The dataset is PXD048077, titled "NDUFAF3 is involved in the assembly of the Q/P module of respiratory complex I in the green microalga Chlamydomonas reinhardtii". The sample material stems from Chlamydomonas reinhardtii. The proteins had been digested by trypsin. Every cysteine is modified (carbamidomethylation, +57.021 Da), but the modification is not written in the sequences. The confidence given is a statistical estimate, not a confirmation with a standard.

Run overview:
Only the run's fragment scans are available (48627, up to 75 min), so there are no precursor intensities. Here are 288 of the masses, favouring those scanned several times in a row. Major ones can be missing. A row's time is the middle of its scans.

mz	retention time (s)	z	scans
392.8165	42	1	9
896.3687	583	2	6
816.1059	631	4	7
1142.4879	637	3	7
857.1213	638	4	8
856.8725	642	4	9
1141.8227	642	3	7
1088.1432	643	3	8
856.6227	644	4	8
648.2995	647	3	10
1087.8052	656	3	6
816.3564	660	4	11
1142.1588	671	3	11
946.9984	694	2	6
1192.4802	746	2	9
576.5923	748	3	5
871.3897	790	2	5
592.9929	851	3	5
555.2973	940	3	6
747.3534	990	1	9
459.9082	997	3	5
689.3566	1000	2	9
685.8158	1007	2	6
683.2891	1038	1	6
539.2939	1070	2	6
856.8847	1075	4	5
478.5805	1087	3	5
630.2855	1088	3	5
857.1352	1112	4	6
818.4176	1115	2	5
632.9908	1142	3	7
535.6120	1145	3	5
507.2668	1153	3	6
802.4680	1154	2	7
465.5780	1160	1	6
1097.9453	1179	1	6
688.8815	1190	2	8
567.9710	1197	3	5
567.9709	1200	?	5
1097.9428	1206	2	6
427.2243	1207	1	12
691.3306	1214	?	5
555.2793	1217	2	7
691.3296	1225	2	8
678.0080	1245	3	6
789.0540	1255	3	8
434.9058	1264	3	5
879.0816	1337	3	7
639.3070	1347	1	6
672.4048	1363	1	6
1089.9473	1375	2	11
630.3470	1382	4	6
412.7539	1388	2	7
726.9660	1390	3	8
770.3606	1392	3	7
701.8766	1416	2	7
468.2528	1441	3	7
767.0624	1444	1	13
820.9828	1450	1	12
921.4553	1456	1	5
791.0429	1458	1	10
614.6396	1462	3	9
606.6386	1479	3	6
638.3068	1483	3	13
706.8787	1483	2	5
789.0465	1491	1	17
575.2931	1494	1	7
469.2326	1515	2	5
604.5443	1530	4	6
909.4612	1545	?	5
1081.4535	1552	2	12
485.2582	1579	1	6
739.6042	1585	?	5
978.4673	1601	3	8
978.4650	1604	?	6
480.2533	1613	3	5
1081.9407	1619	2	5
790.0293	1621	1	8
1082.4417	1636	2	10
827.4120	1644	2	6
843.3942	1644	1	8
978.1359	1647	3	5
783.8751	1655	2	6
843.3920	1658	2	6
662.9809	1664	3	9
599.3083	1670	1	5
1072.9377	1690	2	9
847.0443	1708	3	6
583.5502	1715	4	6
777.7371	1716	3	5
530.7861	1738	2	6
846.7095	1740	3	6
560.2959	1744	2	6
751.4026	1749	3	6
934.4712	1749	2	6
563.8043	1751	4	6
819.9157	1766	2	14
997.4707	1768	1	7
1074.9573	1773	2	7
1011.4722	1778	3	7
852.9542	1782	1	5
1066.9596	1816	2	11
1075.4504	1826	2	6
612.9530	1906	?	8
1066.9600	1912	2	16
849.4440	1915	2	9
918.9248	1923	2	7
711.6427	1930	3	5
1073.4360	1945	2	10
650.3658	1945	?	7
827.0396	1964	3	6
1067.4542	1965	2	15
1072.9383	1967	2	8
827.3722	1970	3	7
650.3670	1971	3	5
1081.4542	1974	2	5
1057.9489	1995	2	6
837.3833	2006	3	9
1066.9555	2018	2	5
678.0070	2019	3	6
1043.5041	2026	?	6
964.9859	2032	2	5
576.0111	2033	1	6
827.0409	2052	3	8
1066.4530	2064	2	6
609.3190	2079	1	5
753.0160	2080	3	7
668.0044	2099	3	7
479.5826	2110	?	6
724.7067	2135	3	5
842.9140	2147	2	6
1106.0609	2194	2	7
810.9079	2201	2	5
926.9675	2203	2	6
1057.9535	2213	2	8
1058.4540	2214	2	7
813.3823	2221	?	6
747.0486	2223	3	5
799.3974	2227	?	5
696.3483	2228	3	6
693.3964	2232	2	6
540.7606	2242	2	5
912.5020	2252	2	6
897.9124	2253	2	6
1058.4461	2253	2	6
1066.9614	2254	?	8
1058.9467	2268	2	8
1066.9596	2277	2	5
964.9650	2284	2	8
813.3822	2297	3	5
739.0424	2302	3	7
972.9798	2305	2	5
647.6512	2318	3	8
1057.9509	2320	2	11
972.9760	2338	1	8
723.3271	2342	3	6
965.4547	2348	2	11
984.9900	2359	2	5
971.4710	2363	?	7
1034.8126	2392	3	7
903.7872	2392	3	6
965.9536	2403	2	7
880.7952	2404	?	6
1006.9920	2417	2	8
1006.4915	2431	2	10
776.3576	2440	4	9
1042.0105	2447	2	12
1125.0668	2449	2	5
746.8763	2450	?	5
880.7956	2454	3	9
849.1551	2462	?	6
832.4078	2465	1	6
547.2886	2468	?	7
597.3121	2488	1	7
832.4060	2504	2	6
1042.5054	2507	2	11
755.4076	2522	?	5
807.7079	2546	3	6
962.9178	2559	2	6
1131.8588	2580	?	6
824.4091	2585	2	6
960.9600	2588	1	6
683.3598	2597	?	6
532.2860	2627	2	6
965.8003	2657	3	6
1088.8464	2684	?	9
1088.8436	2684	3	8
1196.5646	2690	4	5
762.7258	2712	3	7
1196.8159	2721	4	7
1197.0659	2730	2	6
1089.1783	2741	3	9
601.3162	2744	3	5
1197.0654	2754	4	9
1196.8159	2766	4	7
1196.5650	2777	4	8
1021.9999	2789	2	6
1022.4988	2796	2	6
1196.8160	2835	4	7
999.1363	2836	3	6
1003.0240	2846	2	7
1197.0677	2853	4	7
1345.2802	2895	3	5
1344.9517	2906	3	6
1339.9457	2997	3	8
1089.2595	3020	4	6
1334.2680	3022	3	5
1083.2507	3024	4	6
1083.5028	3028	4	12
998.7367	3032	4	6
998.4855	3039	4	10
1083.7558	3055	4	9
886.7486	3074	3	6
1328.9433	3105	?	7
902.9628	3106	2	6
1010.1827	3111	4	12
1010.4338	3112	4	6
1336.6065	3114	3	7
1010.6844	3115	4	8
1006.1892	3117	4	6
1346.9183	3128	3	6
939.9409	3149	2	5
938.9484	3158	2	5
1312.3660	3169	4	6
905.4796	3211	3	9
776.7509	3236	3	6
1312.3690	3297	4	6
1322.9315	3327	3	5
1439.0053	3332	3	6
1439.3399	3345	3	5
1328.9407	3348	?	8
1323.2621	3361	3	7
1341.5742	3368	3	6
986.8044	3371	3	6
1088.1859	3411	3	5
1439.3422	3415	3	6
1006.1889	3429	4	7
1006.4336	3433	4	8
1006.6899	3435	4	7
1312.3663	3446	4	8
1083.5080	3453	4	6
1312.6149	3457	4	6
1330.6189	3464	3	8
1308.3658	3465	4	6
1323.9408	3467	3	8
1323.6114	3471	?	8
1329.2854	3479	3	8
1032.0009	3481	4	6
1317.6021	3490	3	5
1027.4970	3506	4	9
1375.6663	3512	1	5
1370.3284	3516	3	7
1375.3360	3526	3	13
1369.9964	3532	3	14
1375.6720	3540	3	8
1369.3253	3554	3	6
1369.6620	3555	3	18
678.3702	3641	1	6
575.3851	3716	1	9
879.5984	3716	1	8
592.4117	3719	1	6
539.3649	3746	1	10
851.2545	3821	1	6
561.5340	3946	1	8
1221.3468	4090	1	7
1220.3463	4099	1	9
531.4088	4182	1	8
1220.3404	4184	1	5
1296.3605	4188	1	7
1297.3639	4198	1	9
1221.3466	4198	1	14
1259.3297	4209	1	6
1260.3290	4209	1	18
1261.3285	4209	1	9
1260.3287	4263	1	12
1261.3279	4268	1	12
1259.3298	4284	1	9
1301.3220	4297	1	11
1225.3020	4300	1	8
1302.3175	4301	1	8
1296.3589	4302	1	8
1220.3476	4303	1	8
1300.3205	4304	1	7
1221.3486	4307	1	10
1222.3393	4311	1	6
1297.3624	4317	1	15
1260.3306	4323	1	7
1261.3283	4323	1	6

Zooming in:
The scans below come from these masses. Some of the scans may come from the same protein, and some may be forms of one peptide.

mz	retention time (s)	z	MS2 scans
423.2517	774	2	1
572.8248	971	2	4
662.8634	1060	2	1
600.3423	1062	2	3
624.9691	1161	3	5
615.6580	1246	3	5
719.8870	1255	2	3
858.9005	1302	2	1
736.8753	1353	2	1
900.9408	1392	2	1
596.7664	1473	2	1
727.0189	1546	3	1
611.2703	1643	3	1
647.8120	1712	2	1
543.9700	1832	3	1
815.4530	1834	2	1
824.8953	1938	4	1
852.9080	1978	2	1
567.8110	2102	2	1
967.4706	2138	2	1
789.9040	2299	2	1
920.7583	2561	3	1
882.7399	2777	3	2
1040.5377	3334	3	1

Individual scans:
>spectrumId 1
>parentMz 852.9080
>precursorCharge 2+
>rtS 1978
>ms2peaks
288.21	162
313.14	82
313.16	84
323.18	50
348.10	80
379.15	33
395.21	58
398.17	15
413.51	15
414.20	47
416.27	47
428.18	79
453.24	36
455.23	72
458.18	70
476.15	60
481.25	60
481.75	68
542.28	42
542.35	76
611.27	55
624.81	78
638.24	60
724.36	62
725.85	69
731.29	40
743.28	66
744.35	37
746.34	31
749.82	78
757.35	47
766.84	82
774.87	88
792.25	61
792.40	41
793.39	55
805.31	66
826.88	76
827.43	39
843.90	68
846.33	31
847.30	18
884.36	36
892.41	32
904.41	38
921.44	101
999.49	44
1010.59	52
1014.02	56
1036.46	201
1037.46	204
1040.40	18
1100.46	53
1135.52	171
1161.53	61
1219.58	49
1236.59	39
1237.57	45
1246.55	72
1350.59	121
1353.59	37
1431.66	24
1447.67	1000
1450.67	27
Match: GVTPNTVDENMMQLR
Confidence in the match: secure
Explained peaks: 288.21 y2; 416.27 y3; 792.40 y6; 921.44 y7; 1036.46 y8; 1135.52 y9; 1236.59 y10; 1350.59 y11; 1447.67 y12; 774.87 y13^2; 904.41 y7-NH3; 843.90 parent-H2O^2; 414.20 int TPNT; 1037.46 y8 M+1

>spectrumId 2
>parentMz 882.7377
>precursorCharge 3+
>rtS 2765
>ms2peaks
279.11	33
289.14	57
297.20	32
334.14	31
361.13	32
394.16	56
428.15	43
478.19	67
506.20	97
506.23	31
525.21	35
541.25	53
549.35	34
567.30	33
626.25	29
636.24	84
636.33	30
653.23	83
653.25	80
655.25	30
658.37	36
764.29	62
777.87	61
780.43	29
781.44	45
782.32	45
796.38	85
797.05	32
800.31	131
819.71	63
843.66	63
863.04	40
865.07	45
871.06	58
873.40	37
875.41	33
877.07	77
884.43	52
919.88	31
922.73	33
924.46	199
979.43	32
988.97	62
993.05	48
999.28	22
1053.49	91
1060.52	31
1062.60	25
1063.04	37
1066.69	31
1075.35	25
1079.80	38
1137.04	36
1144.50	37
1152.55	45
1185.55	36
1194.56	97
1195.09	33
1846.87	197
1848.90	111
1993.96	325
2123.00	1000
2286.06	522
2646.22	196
Match: DGSTYEFPVNHTFNDNQISWFK
Confidence in the match: probable
Explained peaks: 567.30 y4; 875.41 y14^2; 1846.87 y15; 1993.96 y16; 2123.00 y17; 2286.06 y18; 796.38 y19^3; 653.25 b6; 800.31 b7; 919.88 b16^2; 988.97 y16-NH3^2; 1053.49 y17-NH3^2; 1185.55 y19-NH3^2; 506.20 b5-H2O; 877.07 parent-NH3^3; 394.16 int TYE; 478.19 int TFND

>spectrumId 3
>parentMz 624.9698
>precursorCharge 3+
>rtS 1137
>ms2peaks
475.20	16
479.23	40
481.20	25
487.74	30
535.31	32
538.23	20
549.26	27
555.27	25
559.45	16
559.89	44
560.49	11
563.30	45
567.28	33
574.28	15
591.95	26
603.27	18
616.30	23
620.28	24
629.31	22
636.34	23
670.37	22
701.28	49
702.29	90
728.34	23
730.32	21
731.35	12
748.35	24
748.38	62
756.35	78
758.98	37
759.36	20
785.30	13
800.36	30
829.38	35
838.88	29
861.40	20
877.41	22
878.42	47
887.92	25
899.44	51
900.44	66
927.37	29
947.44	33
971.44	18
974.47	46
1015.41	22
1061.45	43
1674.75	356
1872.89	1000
Match: VVYGHLDDPENAEMKR
Confidence in the match: probable
Explained peaks: 563.30 y4; 748.38 y6; 877.41 y7; 974.47 y8; 487.74 y8^2; 756.35 y13^2; 1674.75 y14; 899.44 b8; 620.28 b11^2; 731.35 y6-NH3; 479.23 y8-NH3^2; 829.38 y14-NH3^2; 878.42 y15-H2O^2; 1872.89 parent; 481.20 int HLDD

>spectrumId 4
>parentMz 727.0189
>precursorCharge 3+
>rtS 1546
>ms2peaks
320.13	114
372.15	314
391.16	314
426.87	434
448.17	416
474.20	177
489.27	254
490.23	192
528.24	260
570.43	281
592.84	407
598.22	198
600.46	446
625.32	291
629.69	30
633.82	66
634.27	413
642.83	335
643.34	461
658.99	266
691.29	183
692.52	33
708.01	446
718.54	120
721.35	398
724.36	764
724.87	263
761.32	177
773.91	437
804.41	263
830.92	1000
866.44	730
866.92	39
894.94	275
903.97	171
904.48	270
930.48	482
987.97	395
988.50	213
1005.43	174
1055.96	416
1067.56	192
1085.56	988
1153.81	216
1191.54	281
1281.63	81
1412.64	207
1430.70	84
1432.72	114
Match: GFDAGANVYQAPPSSLDERGK
Confidence in the match: secure
Explained peaks: 489.27 y4; 804.41 y7; 988.50 y9; 1085.56 y10; 642.83 y12^2; 724.36 y13^2; 773.91 y14^2; 830.92 y15^2; 866.44 y16^2; 894.94 y17^2; 930.48 y18^2; 987.97 y19^2; 708.01 y20^3; 391.16 b4; 448.17 b5; 1191.54 b12; 1067.56 y10-H2O; 633.82 y12-H2O^2; 1430.70 y13-NH3; 1005.43 b10-H2O; 721.35 parent-NH3^3; 643.34 y12^2 M+1

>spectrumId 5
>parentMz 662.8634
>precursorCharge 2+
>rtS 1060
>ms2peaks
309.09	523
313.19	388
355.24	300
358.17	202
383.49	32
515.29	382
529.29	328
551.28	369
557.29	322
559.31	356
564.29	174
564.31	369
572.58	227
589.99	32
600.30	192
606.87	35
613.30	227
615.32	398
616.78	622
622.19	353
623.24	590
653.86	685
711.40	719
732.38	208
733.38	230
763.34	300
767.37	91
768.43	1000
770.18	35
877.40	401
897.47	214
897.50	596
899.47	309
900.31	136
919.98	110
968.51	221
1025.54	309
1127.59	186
Match: VVTGAEGPVPATAR
Confidence in the match: probable
Explained peaks: 515.29 y5; 711.40 y7; 768.43 y8; 897.47 y9; 968.51 y10; 1025.54 y11; 557.29 b6; 529.29 a6; 653.86 parent-H2O^2

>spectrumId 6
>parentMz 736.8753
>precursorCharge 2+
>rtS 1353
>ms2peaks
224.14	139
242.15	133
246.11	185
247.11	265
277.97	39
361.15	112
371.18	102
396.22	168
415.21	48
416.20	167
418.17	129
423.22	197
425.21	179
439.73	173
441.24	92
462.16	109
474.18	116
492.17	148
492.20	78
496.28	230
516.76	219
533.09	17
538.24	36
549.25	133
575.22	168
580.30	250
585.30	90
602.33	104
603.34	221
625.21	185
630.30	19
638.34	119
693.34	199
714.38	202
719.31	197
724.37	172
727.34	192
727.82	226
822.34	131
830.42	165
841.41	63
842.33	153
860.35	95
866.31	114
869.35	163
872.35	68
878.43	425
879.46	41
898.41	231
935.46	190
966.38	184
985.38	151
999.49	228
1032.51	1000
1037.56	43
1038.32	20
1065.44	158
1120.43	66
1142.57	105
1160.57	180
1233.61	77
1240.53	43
Match: AVAAQPGPGSYDLAR
Confidence in the match: secure
Explained peaks: 724.37 y6; 878.43 y8; 935.46 y9; 1032.51 y10; 516.76 y10^2; 1160.57 y11; 242.15 b3; 441.24 b5; 999.49 b11; 1142.57 y11-H2O; 224.14 b3-H2O

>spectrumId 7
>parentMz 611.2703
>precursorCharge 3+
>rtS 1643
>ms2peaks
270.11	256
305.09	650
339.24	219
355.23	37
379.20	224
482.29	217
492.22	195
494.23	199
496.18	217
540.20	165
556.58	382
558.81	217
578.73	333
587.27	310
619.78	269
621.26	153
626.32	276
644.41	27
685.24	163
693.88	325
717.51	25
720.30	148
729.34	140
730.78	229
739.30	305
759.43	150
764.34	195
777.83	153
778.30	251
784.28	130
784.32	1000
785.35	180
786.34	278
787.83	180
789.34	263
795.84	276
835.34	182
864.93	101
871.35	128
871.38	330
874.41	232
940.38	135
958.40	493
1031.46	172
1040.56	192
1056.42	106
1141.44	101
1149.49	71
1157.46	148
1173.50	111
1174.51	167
Match: AGLIGSCTNSSYEDMAR
Confidence in the match: secure
Explained peaks: 492.22 y4; 621.26 y5; 784.32 y6; 871.35 y7; 958.40 y8; 1173.50 y10; 739.30 y13^2; 795.84 y14^2; 355.23 b4; 874.41 b9; 940.38 y8-H2O; 578.73 y10-NH3^2; 730.78 y13-NH3^2; 1031.46 b11-NH3

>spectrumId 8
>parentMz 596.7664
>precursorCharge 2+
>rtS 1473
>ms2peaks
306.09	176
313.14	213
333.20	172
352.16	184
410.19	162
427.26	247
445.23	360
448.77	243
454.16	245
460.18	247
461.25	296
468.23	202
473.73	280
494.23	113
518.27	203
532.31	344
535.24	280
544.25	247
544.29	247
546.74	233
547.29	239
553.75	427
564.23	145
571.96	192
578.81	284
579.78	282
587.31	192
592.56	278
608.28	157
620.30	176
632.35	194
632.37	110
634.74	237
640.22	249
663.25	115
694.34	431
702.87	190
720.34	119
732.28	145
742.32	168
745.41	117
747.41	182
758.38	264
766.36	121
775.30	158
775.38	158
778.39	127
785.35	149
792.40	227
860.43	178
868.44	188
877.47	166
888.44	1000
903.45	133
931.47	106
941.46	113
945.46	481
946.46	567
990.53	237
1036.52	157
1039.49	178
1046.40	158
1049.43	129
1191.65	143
Match: SCGPCIGQWK
Confidence in the match: secure
Explained peaks: 333.20 y2; 461.25 y3; 518.27 y4; 888.44 y7; 945.46 y8; 732.28 b7; 946.46 y8 M+1

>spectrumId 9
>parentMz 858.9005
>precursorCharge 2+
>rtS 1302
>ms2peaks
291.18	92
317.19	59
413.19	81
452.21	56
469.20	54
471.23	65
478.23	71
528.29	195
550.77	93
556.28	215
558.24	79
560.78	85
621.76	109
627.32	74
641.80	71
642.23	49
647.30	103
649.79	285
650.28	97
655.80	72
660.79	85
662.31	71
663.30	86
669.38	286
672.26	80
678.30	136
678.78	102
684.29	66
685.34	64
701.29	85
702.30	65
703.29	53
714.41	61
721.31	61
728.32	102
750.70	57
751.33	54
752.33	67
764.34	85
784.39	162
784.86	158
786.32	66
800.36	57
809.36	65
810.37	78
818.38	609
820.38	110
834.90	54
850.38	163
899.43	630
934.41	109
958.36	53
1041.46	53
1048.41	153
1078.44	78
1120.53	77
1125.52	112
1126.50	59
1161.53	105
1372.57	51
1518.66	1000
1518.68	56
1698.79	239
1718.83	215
Against scan 3, this peptide measures about 156.10 Da lighter. Recurring here: that scan's b8. Shifted by that mass, divided by the ion's charge: that scan's y7 to 721.31 (y6 here), y8 to 818.38 (y7 here), y13^2 to 678.30 (y12^2 here), y14 to 1518.66 (y13 here).
Match: VVYGHLDDPENAEMK
Confidence in the match: secure
Explained peaks: 478.23 y4; 721.31 y6; 818.38 y7; 1048.41 y9; 1161.53 y10; 649.79 y11^2; 678.30 y12^2; 1518.66 y13; 809.36 y14^2; 556.28 b5; 669.38 b6; 784.39 b7; 899.43 b8; 1125.52 b10; 655.80 b12^2; 800.36 y7-H2O; 751.33 y13-NH3^2; 647.30 b12-NH3^2; 528.29 a5; 850.38 parent-NH3^2; 672.26 int PENAEM

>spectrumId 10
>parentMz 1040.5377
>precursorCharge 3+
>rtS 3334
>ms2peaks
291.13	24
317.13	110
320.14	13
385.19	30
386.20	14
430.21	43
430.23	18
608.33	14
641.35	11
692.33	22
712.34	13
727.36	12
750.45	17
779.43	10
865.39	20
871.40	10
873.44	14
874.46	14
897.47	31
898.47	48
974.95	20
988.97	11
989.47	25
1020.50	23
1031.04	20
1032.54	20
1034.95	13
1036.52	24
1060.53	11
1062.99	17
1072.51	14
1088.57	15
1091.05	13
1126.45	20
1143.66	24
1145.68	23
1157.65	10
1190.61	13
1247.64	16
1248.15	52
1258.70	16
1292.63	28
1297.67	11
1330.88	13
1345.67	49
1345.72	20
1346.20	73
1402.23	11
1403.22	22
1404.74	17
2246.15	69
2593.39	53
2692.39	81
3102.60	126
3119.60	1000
Match: QGMLPVTFANPADYDKIDPTDTISIVGLK
Confidence in the match: probable
Explained peaks: 1143.66 y11; 1258.70 y12; 750.45 y14^2; 1031.04 y19^2; 2246.15 y21; 1247.64 y23^2; 2593.39 y24; 1345.72 y25^2; 1402.23 y26^2; 317.13 b3; 430.21 b4; 874.46 b8; 988.97 b18^2; 608.33 b6-H2O; 3119.60 parent; 989.47 b18^2 M+1

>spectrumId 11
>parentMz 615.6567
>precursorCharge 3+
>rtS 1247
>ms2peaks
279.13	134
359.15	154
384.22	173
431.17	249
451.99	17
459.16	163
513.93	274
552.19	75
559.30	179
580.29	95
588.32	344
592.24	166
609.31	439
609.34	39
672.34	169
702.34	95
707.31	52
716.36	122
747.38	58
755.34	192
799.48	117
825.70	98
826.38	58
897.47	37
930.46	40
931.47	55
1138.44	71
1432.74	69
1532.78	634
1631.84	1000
Match: NVVTGAEGPVPATARDYK
Confidence in the match: uncertain
Explained peaks: 559.30 y10^2; 716.36 y14^2; 1532.78 y15; 1631.84 y16; 359.15 int TGAE

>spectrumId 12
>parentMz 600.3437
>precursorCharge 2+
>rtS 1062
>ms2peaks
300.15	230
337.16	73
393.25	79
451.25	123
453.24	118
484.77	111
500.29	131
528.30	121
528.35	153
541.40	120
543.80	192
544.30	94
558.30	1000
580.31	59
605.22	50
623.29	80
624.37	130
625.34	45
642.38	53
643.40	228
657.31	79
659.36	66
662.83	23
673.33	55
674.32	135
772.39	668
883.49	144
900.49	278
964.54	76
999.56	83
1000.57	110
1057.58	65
Match: LSVKVDPASQR
Confidence in the match: secure
Explained peaks: 558.30 y5; 673.33 y6; 337.16 y6^2; 772.39 y7; 900.49 y8; 999.56 y9; 500.29 y9^2; 543.80 y10^2; 642.38 b6; 624.37 b6-H2O

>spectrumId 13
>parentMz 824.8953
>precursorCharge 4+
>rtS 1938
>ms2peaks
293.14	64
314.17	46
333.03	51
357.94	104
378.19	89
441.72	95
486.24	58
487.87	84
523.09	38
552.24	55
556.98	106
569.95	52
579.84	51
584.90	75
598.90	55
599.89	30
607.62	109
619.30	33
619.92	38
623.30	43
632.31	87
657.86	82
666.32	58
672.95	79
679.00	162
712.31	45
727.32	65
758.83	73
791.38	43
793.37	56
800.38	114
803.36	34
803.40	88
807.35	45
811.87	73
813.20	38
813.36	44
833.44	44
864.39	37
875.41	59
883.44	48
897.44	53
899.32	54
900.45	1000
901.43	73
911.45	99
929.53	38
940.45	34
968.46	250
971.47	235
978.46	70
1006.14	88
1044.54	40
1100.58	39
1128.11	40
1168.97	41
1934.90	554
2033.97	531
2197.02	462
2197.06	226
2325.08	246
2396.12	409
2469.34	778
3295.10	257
Match: LEAPHGDELPSRGFDAGANVYQAPPSSLDER with an M+1 precursor
Confidence in the match: favoured
Runners-up: LEAPHGDELPSRGFDAGAN(deam)VYQAPPSSLDER (outside chance)
Explained peaks under the best match: 619.30 y5; 803.40 y7; 900.45 y8; 971.47 y9; 486.24 y9^2; 314.17 b3; 875.41 b17^2; 607.62 b18^3; 1934.90 b19; 2033.97 b20; 2197.02 b21; 2325.08 b22; 2396.12 b23; 441.72 y8-H2O^2; 623.30 y11-NH3^2

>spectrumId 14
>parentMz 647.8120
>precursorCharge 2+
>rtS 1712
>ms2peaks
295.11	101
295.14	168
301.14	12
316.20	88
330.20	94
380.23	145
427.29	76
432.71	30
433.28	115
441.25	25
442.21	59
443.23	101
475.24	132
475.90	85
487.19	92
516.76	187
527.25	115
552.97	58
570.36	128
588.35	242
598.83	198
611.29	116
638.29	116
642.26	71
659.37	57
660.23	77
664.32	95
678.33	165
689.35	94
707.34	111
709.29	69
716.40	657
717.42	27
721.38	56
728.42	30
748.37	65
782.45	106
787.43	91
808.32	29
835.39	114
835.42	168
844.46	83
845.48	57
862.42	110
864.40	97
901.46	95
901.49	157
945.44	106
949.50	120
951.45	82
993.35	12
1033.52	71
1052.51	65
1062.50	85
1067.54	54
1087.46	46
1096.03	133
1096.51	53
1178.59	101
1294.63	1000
Match: FDMGGAGATLGAAR
Confidence in the match: secure
Explained peaks: 588.35 y6; 659.37 y7; 330.20 y7^2; 716.40 y8; 787.43 y9; 844.46 y10; 901.49 y11; 516.76 y12^2; 808.32 b9

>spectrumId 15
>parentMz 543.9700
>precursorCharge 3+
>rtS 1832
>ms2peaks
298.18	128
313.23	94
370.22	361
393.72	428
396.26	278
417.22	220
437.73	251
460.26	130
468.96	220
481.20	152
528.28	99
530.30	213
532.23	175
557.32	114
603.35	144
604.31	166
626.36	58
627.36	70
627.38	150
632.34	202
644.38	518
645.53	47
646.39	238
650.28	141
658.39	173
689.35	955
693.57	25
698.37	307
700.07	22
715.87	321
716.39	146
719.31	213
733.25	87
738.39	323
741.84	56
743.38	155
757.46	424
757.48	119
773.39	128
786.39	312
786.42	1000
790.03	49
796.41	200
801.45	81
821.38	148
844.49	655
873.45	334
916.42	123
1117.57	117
Match: AKVPFTISPGSEQIR
Confidence in the match: secure
Explained peaks: 632.34 y5; 689.35 y6; 786.42 y7; 873.45 y8; 715.87 y13^2; 396.26 b4; 644.38 b6; 757.46 b7; 844.49 b8; 528.28 y4-NH3; 626.36 b6-H2O; 627.36 b6-NH3; 370.22 b7-H2O^2; 298.18 int ISP

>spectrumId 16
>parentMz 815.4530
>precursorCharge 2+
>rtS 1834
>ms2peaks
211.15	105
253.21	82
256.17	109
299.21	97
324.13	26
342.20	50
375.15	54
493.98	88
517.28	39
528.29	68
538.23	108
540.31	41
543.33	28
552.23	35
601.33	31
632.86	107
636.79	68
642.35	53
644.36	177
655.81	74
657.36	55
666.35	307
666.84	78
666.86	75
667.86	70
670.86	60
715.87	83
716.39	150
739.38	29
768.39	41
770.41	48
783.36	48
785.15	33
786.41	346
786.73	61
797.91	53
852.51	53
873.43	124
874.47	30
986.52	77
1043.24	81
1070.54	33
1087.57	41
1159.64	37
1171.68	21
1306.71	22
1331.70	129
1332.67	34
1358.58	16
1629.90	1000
The same neutral mass as scan 15, in a different charge state and at about the same time. The peaks in common include scan 15's b6, y7, y8 and y13^2.
Match: AKVPFTISPGSEQIR
Confidence in the match: probable
Explained peaks: 786.41 y7; 873.43 y8; 986.52 y9; 1087.57 y10; 1331.70 y12; 666.35 y12^2; 715.87 y13^2; 299.21 b3; 543.33 b5; 644.36 b6; 768.39 y7-H2O; 1070.54 y10-NH3

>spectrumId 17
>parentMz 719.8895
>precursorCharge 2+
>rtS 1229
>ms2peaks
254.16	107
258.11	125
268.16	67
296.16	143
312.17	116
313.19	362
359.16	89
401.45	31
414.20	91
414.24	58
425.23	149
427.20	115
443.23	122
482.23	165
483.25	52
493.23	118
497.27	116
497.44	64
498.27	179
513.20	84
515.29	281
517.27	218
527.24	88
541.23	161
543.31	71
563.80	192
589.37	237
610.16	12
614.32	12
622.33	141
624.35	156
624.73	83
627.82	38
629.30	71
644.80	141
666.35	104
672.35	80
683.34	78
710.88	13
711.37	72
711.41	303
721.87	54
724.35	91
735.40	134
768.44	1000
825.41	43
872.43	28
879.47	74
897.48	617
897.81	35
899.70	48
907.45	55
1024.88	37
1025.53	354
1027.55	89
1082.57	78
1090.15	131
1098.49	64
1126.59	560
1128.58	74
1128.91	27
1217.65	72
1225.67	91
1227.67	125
Against scan 5, the neutral mass is about 114.05 Da heavier. Recurring here: that scan's y5, y7, y8, y9 and y11.
Match: NVVTGAEGPVPATAR
Confidence in the match: secure
Explained peaks: 515.29 y5; 711.41 y7; 768.44 y8; 897.48 y9; 1025.53 y11; 1126.59 y12; 563.80 y12^2; 1225.67 y13; 313.19 b3; 825.41 b9; 498.27 y5-NH3; 879.47 y9-H2O; 296.16 b3-NH3; 907.45 b10-NH3; 710.88 parent-H2O^2; 711.37 parent-NH3^2; 258.11 int GAE; 359.16 int TGAE

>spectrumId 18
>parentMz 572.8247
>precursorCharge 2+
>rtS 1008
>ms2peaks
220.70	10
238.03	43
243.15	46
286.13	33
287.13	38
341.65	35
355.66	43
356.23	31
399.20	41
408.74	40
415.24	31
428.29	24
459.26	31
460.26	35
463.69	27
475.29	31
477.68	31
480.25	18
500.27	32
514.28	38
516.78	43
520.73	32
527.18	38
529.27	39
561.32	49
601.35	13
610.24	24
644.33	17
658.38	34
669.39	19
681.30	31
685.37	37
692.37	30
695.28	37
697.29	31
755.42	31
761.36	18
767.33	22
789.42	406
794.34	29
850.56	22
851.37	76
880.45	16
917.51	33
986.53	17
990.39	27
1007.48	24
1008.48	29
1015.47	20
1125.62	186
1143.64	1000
Match: LNKPMTLAEK
Confidence in the match: secure
Explained peaks: 561.32 y5; 692.37 y6; 789.42 y7; 917.51 y8; 459.26 y8^2; 356.23 b3; 685.37 b6

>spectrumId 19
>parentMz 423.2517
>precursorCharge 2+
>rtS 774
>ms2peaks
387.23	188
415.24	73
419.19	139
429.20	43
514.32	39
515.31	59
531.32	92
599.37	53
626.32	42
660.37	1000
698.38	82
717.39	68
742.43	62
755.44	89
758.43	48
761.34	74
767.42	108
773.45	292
Match: AIEDRLK with an M+1 precursor
Confidence in the match: probable
Runners-up: ALDELRK with an M+1 precursor (outside chance)
Explained peaks under the best match: 531.32 y4; 660.37 y5; 773.45 y6; 387.23 y6^2; 429.20 b4; 698.38 b6; 755.44 y6-H2O

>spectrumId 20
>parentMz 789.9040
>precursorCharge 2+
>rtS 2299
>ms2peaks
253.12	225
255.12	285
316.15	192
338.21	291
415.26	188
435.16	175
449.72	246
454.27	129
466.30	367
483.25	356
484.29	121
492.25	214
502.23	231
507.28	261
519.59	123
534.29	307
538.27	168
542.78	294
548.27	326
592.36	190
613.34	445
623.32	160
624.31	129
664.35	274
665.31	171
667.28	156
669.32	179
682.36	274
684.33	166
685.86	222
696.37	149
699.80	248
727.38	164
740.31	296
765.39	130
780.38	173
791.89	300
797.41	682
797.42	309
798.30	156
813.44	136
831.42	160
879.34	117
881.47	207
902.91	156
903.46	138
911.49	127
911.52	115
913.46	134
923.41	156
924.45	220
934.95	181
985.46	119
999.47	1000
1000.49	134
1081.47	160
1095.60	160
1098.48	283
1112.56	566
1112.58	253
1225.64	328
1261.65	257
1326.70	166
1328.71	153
Match: TDVPKGEANSIITSF
Confidence in the match: favoured
Explained peaks: 253.12 y2; 316.15 b3; 999.47 b10; 1112.56 b11; 1225.64 b12; 1326.70 b13; 623.32 y12-H2O^2; 780.38 b8-H2O; 548.27 b11-NH3^2; 483.25 int PKGEA

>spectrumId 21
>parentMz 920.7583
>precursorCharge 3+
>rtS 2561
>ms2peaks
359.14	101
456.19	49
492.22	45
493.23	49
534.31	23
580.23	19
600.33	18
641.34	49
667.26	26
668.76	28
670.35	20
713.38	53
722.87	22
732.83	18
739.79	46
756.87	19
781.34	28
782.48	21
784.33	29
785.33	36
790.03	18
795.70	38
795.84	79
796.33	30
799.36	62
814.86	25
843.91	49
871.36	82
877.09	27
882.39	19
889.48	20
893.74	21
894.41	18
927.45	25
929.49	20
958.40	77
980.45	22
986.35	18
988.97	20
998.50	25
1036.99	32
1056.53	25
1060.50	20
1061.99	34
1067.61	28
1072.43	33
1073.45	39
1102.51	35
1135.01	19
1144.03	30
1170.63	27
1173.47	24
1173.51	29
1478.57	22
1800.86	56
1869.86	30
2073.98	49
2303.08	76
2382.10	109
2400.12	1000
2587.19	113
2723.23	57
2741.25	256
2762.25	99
Match: N(deam)GWPTELKAGLIGSCTNSSYEDMAR with an M+2 precursor
Confidence in the match: probable
Explained peaks: 492.22 y4; 784.33 y6; 871.36 y7; 958.40 y8; 1072.43 y9; 1173.47 y10; 667.26 y11^2; 795.84 y14^2; 980.45 y18^2; 1036.99 y19^2; 2303.08 y21; 2400.12 y22; 359.14 b3; 456.19 b4; 799.36 b7; 927.45 b8; 998.50 b9; 641.34 b12^2; 713.38 b14^2; 843.91 b16^2; 1800.86 b17; 2382.10 y22-H2O; 781.34 b7-H2O; 1869.86 b18-H2O; 1060.50 b20-H2O^2; 785.33 y6 M+1

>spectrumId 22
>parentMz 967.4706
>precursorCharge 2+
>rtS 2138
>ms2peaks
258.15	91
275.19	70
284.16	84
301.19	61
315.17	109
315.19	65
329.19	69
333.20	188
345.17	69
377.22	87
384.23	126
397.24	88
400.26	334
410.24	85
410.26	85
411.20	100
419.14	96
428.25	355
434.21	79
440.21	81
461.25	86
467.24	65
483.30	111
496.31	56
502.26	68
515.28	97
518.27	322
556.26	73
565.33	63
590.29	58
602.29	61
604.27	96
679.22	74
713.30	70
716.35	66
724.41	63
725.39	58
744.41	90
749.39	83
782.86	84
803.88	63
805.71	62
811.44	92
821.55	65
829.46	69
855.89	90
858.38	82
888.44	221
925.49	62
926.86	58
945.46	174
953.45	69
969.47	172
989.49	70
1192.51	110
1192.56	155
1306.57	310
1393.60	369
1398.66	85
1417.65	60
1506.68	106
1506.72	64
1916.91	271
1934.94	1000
Against scan 8, the neutral mass is about 741.41 Da heavier. The peaks in common include that scan's y3, y4, y7 and y8.
Match: IGGTVLSNSCGPCIGQWK
Confidence in the match: secure
Explained peaks: 461.25 y3; 518.27 y4; 888.44 y7; 945.46 y8; 1192.51 y10; 1306.57 y11; 1393.60 y12; 1506.68 y13; 329.19 b4; 428.25 b5; 989.49 b10; 410.24 b5-H2O; 724.41 b8-H2O; 725.39 b8-NH3; 811.44 b9-H2O; 1398.66 b14-H2O; 400.26 a5

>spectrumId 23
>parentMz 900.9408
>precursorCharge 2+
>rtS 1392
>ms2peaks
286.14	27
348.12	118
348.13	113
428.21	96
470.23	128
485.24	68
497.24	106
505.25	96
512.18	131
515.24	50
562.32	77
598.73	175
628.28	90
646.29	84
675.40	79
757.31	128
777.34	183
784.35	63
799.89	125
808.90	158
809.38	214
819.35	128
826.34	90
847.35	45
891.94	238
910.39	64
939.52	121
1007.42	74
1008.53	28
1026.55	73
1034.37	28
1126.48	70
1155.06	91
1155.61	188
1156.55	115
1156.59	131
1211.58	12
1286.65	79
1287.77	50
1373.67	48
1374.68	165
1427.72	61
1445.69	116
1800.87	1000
Match: SPTAASMESYTLEGTKK
Confidence in the match: secure
Explained peaks: 562.32 y5; 675.40 y6; 939.52 y8; 1026.55 y9; 1286.65 y11; 1373.67 y12; 808.90 y15^2; 286.14 b3; 428.21 b5; 515.24 b6; 646.29 b7; 1126.48 b11; 1008.53 y9-H2O; 505.25 y9-NH3^2; 799.89 y15-H2O^2; 497.24 b6-H2O; 628.28 b7-H2O; 757.31 b8-H2O; 1007.42 b10-H2O; 891.94 parent-H2O^2; 1800.87 parent

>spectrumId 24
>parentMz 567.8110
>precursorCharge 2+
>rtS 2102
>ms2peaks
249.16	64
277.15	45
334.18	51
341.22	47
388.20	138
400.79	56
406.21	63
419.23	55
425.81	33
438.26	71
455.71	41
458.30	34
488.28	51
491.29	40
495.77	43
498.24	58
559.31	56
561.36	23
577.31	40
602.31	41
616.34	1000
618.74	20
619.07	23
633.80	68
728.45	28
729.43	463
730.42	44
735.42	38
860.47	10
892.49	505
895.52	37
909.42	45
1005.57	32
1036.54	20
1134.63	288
Match: unidentified

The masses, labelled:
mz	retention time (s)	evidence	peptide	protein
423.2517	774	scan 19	AIEDRLK with an M+1 precursor	Aconitate hydratase, mitochondrial (A0A2K3E7I5)
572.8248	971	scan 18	LNKPMTLAEK	Aconitate hydratase, mitochondrial (A0A2K3E7I5)
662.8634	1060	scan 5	VVTGAEGPVPATAR	Aconitate hydratase, mitochondrial (A0A2K3E7I5)
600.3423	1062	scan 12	LSVKVDPASQR	Aconitate hydratase, mitochondrial (A0A2K3E7I5)
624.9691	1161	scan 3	VVYGHLDDPENAEMKR	Aconitate hydratase, mitochondrial (A0A2K3E7I5)
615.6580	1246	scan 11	NVVTGAEGPVPATARDYK (uncertain)	Aconitate hydratase, mitochondrial (A0A2K3E7I5), if the peptide is right
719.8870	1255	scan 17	NVVTGAEGPVPATAR	Aconitate hydratase, mitochondrial (A0A2K3E7I5)
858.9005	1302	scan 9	VVYGHLDDPENAEMK	Aconitate hydratase, mitochondrial (A0A2K3E7I5)
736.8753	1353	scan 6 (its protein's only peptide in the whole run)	AVAAQPGPGSYDLAR	Uncharacterized protein (A0A2K3DFZ1) (rests on one peptide)
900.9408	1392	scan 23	SPTAASMESYTLEGTKK	Uncharacterized protein (A8HNG8)
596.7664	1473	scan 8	SCGPCIGQWK	Aconitate hydratase, mitochondrial (A0A2K3E7I5)
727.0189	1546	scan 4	GFDAGANVYQAPPSSLDERGK	Aconitate hydratase, mitochondrial (A0A2K3E7I5)
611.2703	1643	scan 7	AGLIGSCTNSSYEDMAR	Aconitate hydratase, mitochondrial (A0A2K3E7I5)
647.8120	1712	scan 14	FDMGGAGATLGAAR	Cytosol aminopeptidase domain-containing protein (A0A2K3E592)
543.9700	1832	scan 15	AKVPFTISPGSEQIR	Aconitate hydratase, mitochondrial (A0A2K3E7I5)
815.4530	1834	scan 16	AKVPFTISPGSEQIR	Aconitate hydratase, mitochondrial (A0A2K3E7I5)
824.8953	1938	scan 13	LEAPHGDELPSRGFDAGANVYQAPPSSLDER with an M+1 precursor (uncertain)	Aconitate hydratase, mitochondrial (A0A2K3E7I5)
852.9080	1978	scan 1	GVTPNTVDENMMQLR	histone deacetylase (A0A2K3DDU4)
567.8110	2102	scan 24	unknown	-
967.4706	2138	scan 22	IGGTVLSNSCGPCIGQWK	Aconitate hydratase, mitochondrial (A0A2K3E7I5)
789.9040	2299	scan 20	TDVPKGEANSIITSF (uncertain)	Aconitate hydratase, mitochondrial (A0A2K3E7I5), if the peptide is right
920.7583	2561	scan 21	N(deam)GWPTELKAGLIGSCTNSSYEDMAR with an M+2 precursor	Aconitate hydratase, mitochondrial (A0A2K3E7I5)
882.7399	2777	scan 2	DGSTYEFPVNHTFNDNQISWFK	Aconitate hydratase, mitochondrial (A0A2K3E7I5)
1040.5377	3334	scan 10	QGMLPVTFANPADYDKIDPTDTISIVGLK	Aconitate hydratase, mitochondrial (A0A2K3E7I5)

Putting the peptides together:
- Scans 2, 3, 4, 5, 7, 8, 9, 10, 12, 13, 15, 16, 17, 18, 19, 21 and 22: 16 peptides of Aconitate hydratase, mitochondrial (CHLRE_01g042750v5, A0A2K3E7I5). These scans cover residues 78-84, 90-115, 412-436, 451-465, 480-497, 565-608, 678-692, 746-774 and 790-811 of its 828 residues. Scans 11 and 20 may belong here too.